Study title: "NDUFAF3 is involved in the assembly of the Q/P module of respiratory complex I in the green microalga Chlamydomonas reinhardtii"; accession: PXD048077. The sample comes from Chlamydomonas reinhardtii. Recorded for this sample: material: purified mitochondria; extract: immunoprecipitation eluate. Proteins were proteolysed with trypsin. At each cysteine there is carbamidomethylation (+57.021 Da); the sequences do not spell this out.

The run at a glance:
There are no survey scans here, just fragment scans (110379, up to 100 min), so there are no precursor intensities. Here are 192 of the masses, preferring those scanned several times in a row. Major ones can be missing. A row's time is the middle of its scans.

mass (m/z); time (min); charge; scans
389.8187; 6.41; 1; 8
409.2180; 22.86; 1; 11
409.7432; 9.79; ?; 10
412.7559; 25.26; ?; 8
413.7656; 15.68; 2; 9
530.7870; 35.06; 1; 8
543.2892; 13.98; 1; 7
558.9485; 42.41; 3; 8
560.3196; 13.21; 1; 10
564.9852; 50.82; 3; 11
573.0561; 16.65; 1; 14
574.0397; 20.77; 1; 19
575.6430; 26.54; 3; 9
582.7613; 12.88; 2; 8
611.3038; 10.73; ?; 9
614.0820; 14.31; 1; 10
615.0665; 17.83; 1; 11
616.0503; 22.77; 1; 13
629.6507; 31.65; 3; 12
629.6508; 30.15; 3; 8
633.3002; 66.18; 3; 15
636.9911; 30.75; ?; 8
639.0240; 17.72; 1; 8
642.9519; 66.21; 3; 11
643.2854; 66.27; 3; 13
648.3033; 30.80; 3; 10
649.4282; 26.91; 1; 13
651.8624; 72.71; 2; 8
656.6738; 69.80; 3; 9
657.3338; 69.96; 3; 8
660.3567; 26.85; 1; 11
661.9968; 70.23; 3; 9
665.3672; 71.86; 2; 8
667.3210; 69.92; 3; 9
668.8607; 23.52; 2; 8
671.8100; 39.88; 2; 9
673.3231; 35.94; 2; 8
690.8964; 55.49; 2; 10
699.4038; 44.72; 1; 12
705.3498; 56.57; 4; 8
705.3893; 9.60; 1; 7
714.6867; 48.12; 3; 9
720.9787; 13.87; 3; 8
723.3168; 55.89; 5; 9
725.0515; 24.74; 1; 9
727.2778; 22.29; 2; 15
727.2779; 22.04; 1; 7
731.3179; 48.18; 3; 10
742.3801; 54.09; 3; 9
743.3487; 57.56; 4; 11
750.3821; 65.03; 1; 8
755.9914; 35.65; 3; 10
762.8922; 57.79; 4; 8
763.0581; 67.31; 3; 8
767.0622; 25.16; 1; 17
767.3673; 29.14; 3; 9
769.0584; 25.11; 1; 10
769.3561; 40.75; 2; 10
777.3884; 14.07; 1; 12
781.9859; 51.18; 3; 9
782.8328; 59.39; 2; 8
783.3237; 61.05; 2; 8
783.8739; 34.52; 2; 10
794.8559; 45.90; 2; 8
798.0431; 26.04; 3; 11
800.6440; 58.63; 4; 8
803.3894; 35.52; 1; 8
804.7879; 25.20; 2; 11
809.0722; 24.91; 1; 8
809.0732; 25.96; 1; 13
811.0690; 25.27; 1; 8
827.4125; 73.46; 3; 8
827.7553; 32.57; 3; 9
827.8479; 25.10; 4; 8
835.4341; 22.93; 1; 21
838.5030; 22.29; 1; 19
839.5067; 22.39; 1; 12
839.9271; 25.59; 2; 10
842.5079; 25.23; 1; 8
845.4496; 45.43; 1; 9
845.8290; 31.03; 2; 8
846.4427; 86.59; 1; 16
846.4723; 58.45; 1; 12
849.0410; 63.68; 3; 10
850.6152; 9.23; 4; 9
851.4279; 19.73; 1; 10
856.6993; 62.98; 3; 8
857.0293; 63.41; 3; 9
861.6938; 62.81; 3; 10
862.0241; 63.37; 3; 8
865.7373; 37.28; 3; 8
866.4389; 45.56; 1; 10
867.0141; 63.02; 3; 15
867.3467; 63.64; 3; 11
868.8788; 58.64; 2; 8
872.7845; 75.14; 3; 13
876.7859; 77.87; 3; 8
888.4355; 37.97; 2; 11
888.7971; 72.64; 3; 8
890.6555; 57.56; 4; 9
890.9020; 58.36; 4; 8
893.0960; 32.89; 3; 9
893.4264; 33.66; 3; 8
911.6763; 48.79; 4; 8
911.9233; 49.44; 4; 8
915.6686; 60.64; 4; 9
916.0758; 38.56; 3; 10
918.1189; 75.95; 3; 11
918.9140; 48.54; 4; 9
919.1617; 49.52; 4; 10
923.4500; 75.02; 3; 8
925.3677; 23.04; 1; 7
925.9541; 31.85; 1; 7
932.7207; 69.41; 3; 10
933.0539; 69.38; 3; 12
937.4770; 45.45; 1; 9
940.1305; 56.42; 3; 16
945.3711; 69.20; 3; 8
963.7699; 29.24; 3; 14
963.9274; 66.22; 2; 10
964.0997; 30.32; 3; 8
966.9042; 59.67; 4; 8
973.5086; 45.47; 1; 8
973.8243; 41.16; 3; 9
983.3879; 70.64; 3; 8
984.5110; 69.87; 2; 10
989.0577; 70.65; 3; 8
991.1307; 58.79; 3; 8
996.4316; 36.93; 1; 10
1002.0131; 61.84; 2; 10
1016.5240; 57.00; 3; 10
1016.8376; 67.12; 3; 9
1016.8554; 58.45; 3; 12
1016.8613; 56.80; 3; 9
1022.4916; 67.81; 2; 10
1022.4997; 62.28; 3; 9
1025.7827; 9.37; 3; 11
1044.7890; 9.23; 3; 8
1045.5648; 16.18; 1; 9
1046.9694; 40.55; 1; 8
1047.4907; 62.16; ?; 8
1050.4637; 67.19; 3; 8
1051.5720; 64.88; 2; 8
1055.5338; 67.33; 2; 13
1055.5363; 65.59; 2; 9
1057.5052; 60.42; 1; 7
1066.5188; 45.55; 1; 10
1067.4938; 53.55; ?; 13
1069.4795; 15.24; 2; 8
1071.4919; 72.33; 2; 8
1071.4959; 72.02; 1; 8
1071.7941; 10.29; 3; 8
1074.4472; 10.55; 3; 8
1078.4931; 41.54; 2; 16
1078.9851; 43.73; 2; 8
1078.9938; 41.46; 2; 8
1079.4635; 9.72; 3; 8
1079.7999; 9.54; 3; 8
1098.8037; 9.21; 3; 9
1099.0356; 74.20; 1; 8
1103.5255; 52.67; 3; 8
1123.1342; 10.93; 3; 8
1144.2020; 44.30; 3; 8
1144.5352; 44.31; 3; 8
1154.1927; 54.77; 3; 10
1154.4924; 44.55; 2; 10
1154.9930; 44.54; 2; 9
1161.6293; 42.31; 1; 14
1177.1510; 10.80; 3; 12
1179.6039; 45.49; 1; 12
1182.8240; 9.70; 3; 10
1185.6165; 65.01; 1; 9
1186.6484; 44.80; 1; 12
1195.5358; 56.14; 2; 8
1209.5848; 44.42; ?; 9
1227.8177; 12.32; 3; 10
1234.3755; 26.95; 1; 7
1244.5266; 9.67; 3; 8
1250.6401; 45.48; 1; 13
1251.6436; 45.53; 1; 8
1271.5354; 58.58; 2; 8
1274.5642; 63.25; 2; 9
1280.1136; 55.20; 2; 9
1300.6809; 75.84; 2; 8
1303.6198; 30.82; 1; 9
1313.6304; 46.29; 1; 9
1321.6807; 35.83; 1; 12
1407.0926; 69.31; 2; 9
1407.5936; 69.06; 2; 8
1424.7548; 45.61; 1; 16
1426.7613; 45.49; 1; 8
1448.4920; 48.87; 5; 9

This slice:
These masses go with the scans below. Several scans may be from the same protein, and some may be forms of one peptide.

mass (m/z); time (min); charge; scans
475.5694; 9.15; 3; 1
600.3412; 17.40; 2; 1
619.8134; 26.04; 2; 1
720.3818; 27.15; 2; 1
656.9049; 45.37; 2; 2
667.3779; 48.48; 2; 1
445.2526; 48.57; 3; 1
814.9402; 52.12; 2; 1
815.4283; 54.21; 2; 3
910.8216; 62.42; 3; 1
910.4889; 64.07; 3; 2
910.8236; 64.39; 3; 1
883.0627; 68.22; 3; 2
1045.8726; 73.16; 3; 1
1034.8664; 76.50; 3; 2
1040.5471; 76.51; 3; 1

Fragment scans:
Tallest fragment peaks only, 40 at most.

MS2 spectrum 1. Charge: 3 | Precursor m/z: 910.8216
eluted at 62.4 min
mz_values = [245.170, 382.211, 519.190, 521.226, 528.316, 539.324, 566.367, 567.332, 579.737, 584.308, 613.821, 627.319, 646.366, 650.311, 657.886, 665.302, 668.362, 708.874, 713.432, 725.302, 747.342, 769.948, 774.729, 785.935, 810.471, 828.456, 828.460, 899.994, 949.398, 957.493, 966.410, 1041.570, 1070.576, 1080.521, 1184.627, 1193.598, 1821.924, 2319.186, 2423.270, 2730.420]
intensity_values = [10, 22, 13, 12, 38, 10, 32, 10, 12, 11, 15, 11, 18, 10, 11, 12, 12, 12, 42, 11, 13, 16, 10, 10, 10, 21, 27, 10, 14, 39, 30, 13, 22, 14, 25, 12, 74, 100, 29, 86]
Top hit: GHLDNISNN[Deamidated]LLIGAINIEN[Deamidated]GKPNAVK
Conf.: 0.40
Other contenders: GHLDN[Deamidated]ISNNLLIGAINIEN[Deamidated]GKPNAVK, 0.30; GHLDNISN[Deamidated]NLLIGAINIEN[Deamidated]GKPNAVK, 0.15
Too few site-determining ions to place the modification firmly.
Ion assignments for the leading candidate: prec = 2730.420; y7 = 713.432; y9 = 957.493; y5 = 528.316; b9 = 966.410; y23 = 2423.270; y11 = 1184.627; y10 = 1070.576; y8 = 828.456; b9-NH3 = 949.398; y11-NH3++ = 584.308

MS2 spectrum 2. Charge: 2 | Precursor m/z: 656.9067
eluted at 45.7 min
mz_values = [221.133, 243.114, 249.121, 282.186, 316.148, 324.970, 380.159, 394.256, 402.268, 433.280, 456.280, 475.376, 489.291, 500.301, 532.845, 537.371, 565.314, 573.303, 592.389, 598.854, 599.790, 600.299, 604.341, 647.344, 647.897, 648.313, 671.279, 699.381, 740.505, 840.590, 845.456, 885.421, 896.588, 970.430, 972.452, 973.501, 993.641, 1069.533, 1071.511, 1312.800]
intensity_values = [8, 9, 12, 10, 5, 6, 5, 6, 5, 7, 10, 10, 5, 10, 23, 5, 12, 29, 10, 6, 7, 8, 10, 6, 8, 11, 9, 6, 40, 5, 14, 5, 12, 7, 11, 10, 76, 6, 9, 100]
Top hit: TFAPGVPLKVVGK
Conf.: 0.90
Ion assignments: prec = 1312.800; y10 = 993.641; y7 = 740.505; b6 = 573.303; y11++ = 532.845; y9 = 896.588; b2 = 249.121; b9++ = 456.280; prec-H2O++ = 647.897; y4 = 402.268; int PLKVV = 537.371

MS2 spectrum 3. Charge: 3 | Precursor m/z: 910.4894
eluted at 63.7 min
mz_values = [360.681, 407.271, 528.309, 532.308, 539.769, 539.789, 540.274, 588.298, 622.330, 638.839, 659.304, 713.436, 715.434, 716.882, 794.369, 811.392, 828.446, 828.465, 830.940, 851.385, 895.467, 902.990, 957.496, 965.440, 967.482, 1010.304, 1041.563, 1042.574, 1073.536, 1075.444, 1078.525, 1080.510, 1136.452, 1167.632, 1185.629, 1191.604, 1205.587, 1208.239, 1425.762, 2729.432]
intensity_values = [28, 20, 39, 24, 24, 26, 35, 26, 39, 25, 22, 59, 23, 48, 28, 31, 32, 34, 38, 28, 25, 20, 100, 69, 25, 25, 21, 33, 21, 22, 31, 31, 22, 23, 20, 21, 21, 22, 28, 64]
Top hit: GHLDNISNNLLIGAINIEN[Deamidated]GKPNAVK
Conf.: 0.90
Ion assignments: y9 = 957.496; b9 = 965.440; prec = 2729.432; y7 = 713.436; b14++ = 716.882; y5 = 528.309; y8 = 828.465; b10 = 1078.525; y14 = 1425.762; b8 = 851.385; b10++ = 539.769; b11 = 1191.604

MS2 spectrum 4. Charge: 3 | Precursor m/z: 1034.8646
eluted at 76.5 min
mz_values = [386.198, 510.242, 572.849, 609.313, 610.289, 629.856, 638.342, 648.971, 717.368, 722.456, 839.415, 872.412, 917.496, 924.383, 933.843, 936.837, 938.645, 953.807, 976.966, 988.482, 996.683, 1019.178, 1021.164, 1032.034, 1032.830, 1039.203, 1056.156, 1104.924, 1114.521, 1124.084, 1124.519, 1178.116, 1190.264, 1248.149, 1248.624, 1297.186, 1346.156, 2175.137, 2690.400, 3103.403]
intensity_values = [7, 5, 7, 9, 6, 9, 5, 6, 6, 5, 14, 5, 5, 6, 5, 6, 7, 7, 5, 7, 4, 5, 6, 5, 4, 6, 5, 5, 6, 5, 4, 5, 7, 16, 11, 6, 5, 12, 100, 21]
Top hit: [Gln->pyro-Glu]-QGMLPVTFANPADYDKIDPTDTISIVGLK
Conf.: 0.60
Ion assignments: y25 = 2690.400; b8-H2O = 839.415; y20 = 2175.137; y12++ = 629.856; b6 = 609.313; y24++ = 1297.186; b5 = 510.242

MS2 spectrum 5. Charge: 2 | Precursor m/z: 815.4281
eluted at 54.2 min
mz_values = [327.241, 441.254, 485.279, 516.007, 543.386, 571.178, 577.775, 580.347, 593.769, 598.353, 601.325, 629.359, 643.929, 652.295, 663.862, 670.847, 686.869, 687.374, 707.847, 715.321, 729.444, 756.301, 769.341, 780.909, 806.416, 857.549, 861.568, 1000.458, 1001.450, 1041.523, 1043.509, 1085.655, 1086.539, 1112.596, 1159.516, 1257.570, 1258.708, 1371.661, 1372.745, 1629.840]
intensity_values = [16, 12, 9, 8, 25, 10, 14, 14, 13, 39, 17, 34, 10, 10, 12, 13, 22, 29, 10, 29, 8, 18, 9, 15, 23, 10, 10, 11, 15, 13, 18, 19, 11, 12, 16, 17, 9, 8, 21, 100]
Top hit: AWN[Deamidated]GDDIKDAAVLIK
Conf.: 0.95
Ion assignments: prec = 1629.840; y12++ = 629.359; y13++ isotope = 687.374; y5 = 543.386; prec-H2O++ = 806.416; y13++ = 686.869; y13 = 1372.745; y10 = 1085.655; b12 = 1257.570; y8 = 857.549; y7 = 729.444

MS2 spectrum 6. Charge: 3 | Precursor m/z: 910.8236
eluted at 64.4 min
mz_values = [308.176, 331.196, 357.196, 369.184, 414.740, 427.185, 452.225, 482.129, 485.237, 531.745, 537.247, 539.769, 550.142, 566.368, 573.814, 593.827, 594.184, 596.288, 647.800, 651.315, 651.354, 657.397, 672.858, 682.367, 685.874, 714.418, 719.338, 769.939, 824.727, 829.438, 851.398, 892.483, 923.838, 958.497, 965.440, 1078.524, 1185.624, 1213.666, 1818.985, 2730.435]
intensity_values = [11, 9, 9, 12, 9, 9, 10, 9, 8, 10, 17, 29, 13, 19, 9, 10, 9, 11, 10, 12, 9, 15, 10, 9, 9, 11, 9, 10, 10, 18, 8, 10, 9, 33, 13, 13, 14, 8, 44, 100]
Against scan 3, the neutral mass is about 1.00 Da heavier. Recurring here: scan 3's b8, b9, b10 and b10++. Moved by the same mass: that scan's y9 to 958.497.
Top hit: GHLDNISNNLLIGAINIEN[Deamidated]GKPN[Deamidated]AVK
Conf.: 0.90
Ion assignments: y9 = 958.497; b10++ = 539.769; y8 = 829.438; b5 = 537.247; y6 = 657.397; y11 = 1185.624; b10 = 1078.524; b9 = 965.440; b7++ = 369.184; y7 = 714.418; b3 = 308.176; b13-NH3++ = 672.858; b7-H2O = 719.338; b8 = 851.398

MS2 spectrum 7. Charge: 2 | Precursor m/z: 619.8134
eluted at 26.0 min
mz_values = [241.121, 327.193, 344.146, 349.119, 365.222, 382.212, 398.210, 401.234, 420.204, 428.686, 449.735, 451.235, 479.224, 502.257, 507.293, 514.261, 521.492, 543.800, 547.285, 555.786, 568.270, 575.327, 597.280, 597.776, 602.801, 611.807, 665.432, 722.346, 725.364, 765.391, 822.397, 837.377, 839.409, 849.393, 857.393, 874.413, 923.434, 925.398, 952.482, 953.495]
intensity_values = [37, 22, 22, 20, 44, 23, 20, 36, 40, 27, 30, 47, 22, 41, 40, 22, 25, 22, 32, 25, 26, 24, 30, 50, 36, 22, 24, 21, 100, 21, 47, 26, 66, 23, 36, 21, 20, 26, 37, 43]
Top hit: AGSALNAM[Oxidation]AAAFK
Conf.: 0.99
Ion assignments: y7 = 725.364; y8 = 839.409; y8-NH3 = 822.397; y3 = 365.222; y8++ = 420.204; y5 = 507.293; y9 = 952.482; b10-NH3 = 857.393; b7-NH3 = 568.270; y11++ = 555.786; b5-H2O = 382.212; b6 = 514.261; b10 = 874.413

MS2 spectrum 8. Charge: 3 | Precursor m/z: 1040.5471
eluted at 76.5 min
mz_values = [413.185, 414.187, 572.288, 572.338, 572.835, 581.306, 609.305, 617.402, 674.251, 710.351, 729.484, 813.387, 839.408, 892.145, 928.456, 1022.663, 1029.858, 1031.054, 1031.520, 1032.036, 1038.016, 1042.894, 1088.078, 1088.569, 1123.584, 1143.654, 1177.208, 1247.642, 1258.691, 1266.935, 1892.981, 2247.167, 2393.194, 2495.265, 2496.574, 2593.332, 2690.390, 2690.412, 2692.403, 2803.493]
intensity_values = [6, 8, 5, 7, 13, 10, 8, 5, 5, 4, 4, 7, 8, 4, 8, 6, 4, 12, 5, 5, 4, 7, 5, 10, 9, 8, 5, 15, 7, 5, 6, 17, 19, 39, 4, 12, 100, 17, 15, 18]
Top hit: QGMLPVTFANPADYDKIDPTDTISIVGLK
Conf.: 0.90
Ion assignments: y25 = 2690.390; y22 = 2393.194; y26 = 2803.493; y23++ = 1247.642; y24 = 2593.332; y19++ = 1031.054; y21++ = 1123.584; b9-NH3 = 928.456; b6-NH3 = 609.305; y11 = 1143.654; y11++ = 572.338; y12 = 1258.691; y17 = 1892.981; b4-NH3 = 413.185; y20++ = 1088.078; b7-NH3 = 710.351; y7 = 729.484

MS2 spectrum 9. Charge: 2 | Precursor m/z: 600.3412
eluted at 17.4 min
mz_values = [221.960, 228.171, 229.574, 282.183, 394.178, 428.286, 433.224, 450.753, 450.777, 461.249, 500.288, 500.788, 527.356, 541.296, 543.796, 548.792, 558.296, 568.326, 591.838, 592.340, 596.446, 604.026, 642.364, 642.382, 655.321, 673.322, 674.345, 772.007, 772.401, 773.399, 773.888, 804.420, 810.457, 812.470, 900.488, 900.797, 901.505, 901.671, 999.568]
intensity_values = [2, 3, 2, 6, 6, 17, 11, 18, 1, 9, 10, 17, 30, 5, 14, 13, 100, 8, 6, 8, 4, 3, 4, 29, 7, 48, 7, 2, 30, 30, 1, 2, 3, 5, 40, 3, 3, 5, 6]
Top hit: LSVKVDPASQR
Conf.: 0.99
Ion assignments: y5 = 558.296; y6 = 673.322; y8 = 900.488; y7 isotope = 773.399; y7 = 772.401; b5 = 527.356; b6 = 642.382; y8++ = 450.753; b4 = 428.286; y10++ = 543.796; y9++ = 500.288; y4 = 461.249; prec-NH3++ isotope = 592.340; y6-H2O = 655.321; b3-H2O = 282.183; prec-NH3++ = 591.838; y9 = 999.568; int VK = 228.171; b8 = 810.457

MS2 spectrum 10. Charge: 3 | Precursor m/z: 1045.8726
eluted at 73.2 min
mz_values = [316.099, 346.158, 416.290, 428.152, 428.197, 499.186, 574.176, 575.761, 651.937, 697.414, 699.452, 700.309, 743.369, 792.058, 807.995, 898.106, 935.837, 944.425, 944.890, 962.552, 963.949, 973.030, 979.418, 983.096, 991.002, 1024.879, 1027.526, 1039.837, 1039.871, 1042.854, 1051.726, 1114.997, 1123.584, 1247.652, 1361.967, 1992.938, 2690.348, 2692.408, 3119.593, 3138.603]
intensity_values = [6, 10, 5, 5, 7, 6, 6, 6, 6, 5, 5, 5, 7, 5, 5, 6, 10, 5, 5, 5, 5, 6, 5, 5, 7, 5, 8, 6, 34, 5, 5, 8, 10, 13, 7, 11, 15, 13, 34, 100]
Compared with scan 8, the neutral mass is about 15.98 Da heavier. Shared peaks include scan 8's y21++, y23++ and y25.
Top hit: QGM[Oxidation]LPVTFANPADYDKIDPTDTISIVGLK
Conf.: 0.60
Ion assignments: prec-H2O+++ = 1039.871; y25 = 2690.348; y23++ = 1247.652; b18 = 1992.938; y21++ = 1123.584; b4-H2O = 428.197; b7 = 743.369; b3-NH3 = 316.099; y4 = 416.290

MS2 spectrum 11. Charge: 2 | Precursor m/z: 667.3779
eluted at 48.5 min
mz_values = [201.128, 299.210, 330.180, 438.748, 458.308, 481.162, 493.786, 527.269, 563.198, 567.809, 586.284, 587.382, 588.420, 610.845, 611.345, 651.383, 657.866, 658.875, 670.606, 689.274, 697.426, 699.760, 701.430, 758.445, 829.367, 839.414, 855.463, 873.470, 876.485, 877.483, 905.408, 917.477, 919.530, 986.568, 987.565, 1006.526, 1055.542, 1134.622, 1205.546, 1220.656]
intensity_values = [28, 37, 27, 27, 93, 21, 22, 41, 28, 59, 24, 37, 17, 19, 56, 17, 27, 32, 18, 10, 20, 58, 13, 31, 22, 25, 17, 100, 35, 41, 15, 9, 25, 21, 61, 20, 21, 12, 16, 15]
Top hit: ISFIDGDKGILR
Conf.: 0.99
Ion assignments: y8 = 873.470; y4 = 458.308; int KGI = 299.210; prec-NH3++ = 658.875; y7 = 758.445; b3-H2O = 330.180; y9++ = 493.786; y9 = 986.568; y11++ = 610.845; y8-H2O = 855.463; y11 = 1220.656; y6 = 701.430

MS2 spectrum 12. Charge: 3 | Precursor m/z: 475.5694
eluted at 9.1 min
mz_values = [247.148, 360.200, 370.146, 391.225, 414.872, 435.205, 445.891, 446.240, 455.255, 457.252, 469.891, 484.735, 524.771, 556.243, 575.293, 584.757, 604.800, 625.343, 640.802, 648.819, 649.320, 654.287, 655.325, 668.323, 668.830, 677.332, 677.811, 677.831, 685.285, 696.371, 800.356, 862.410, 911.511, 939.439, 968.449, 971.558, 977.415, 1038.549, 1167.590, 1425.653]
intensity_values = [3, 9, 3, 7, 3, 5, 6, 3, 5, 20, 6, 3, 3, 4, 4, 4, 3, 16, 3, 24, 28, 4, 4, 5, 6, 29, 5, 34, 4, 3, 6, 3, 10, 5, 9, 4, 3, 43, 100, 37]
Top hit: AGEEEQRPAPAGGR
Conf.: 0.99
Ion assignments: y11 = 1167.590; y10 = 1038.549; y13++ isotope = 677.831; y13++ = 677.332; y12++ isotope = 649.320; y12++ = 648.819; y5 = 457.252; y7 = 625.343; b9 = 968.449; y4 = 360.200; y8++ = 391.225; prec-NH3+++ = 469.891; y13-H2O++ isotope = 668.830; b7 = 800.356; y13-H2O++ = 668.323; y9++ = 455.255; y11-H2O++ = 575.293

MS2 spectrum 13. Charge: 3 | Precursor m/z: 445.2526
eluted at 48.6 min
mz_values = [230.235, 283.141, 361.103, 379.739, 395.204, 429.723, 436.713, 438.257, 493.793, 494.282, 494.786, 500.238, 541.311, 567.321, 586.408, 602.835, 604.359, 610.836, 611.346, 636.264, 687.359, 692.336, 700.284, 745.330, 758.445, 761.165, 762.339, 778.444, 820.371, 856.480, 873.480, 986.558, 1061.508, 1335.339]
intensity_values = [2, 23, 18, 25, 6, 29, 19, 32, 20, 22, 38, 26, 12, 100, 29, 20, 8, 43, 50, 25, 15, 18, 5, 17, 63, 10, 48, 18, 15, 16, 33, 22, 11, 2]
Same neutral mass as scan 11, at another charge and at about the same time. Shared peaks include scan 11's y7, y8, y9, y9++ and y11++.
Top hit: ISFIDGDKGILR
Conf.: 0.99
Ion assignments: y10++ = 567.321; y7 = 758.445; y11++ = 610.836; y8 = 873.480; y5 = 586.408; b8-H2O++ = 429.723; y9 = 986.558; y9++ = 493.793

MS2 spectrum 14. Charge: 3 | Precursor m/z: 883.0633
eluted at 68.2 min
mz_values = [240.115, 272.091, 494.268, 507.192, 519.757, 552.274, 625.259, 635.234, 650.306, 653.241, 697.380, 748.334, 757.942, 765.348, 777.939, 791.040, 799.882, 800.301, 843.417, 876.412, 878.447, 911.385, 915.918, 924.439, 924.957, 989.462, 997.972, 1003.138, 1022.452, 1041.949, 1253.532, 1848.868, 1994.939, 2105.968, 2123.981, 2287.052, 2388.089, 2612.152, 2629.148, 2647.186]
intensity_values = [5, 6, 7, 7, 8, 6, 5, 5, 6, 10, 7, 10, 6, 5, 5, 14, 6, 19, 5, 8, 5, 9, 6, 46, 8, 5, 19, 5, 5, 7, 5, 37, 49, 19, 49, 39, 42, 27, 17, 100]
Top hit: DGSTYEFPVNHTFNDN[Deamidated]QISWFK
Conf.: 0.30
Other contenders: DGSTYEFPVNHTFN[Deamidated]DNQISWFK, 0.25; DGSTYEFPVNHTFNDNQ[Deamidated]ISWFK, 0.15; DGSTYEFPVN[Deamidated]HTFNDNQISWFK, 0.10
Too few site-determining ions to place the modification firmly.
Ion assignments for the leading candidate: prec = 2647.186; y17 = 2123.981; y16 = 1994.939; y15++ = 924.439; y19 = 2388.089; y18 = 2287.052; y17-H2O = 2105.968; y16++ = 997.972; b13++ = 748.334; b6 = 653.241; y15-NH3++ = 915.918; y10++ = 650.306; b6-H2O = 635.234; y16-NH3++ = 989.462

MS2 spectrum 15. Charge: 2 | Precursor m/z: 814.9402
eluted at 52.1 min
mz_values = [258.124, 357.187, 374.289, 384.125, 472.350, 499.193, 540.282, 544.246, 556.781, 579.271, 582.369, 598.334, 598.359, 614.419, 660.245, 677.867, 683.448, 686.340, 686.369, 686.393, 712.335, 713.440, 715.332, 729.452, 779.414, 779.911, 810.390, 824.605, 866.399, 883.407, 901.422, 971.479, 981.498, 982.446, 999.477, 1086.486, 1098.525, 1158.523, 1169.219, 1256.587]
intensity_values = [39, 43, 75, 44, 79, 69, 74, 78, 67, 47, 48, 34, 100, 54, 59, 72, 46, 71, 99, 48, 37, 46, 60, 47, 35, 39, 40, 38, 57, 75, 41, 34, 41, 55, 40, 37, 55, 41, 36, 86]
Against scan 5, the neutral mass is about 0.98 Da lighter. The peaks in common include scan 5's y7. Moved by the same mass, divided by the ion's charge: scan 5's b12 to 1256.587, y13++ to 686.369.
Top hit: AWNGDDIKDAAVLIK
Conf.: 0.99
Ion assignments: y13++ = 686.369; b12 = 1256.587; y4 = 472.350; b8-NH3 = 883.407; y13-NH3++ = 677.867; y6 = 614.419; b11++ = 579.271; y7 = 729.452; b2 = 258.124; y14++ isotope = 779.911; b10 = 1086.486; y14++ = 779.414

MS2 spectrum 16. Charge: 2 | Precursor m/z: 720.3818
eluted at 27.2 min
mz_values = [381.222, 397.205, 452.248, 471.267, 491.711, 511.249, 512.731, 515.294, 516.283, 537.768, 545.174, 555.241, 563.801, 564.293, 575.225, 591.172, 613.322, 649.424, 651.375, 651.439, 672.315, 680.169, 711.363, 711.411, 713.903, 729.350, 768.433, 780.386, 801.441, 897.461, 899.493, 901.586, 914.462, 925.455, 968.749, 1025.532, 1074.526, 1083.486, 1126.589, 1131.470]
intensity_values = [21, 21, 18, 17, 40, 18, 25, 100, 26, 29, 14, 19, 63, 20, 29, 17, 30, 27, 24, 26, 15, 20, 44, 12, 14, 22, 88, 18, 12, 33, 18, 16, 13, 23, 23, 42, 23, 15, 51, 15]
Top hit: N[Deamidated]VVTGAEGPVPATAR
Conf.: 0.95
Ion assignments: y5 = 515.294; y8 = 768.433; y12++ = 563.801; y12 = 1126.589; prec-H2O++ = 711.363; y11 = 1025.532; y9 = 897.461; y13++ = 613.322; b10 = 925.455; b8 = 729.350; b4-H2O = 397.205; b7 = 672.315; y7 = 711.411

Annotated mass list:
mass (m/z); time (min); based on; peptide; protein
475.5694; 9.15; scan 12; AGEEEQRPAPAGGR; Citrate synthase (A0A2K3DVJ7)
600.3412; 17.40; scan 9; LSVKVDPASQR; Aconitate hydratase, mitochondrial (A0A2K3E7I5)
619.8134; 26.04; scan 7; AGSALNAM[Oxidation]AAAFK; Aconitate hydratase, mitochondrial (A0A2K3E7I5)
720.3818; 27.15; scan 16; N[Deamidated]VVTGAEGPVPATAR; Aconitate hydratase, mitochondrial (A0A2K3E7I5)
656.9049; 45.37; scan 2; TFAPGVPLKVVGK; Aconitate hydratase, mitochondrial (A0A2K3E7I5)
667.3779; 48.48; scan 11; ISFIDGDKGILR; Citrate synthase (A0A2K3DVJ7)
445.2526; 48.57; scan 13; ISFIDGDKGILR; Citrate synthase (A0A2K3DVJ7)
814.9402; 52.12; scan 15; AWNGDDIKDAAVLIK; Aconitate hydratase, mitochondrial (A0A2K3E7I5)
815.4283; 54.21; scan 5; AWN[Deamidated]GDDIKDAAVLIK; Aconitate hydratase, mitochondrial (A0A2K3E7I5)
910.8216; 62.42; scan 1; GHLDNISNN[Deamidated]LLIGAINIEN[Deamidated]GKPNAVK (site uncertain); Aconitate hydratase, mitochondrial (A0A2K3E7I5)
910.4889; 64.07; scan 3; GHLDNISNNLLIGAINIEN[Deamidated]GKPNAVK; Aconitate hydratase, mitochondrial (A0A2K3E7I5)
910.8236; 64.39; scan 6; GHLDNISNNLLIGAINIEN[Deamidated]GKPN[Deamidated]AVK; Aconitate hydratase, mitochondrial (A0A2K3E7I5)
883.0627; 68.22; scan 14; DGSTYEFPVNHTFNDN[Deamidated]QISWFK (only a guess); Aconitate hydratase, mitochondrial (A0A2K3E7I5), if the peptide is right
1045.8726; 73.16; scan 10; QGM[Oxidation]LPVTFANPADYDKIDPTDTISIVGLK (uncertain); Aconitate hydratase, mitochondrial (A0A2K3E7I5), if the peptide is right
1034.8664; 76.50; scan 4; [Gln->pyro-Glu]-QGMLPVTFANPADYDKIDPTDTISIVGLK (uncertain); Aconitate hydratase, mitochondrial (A0A2K3E7I5), if the peptide is right
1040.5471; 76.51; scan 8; QGMLPVTFANPADYDKIDPTDTISIVGLK; Aconitate hydratase, mitochondrial (A0A2K3E7I5)

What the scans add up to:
- Scans 1, 2, 3, 5, 6, 7, 8, 9, 15 and 16: 7 peptides of Aconitate hydratase, mitochondrial (CHLRE_01g042750v5, A0A2K3E7I5). These scans cover residues 598-608, 617-631, 652-692, 746-787 and 812-824 of its 828 residues. Scans 4, 10 and 14 may belong here too.
- Scans 11, 12 and 13: 2 peptides of Citrate synthase (CHLRE_03g149100v5, A0A2K3DVJ7). These scans cover residues 21-34 and 92-103 of its 495 residues.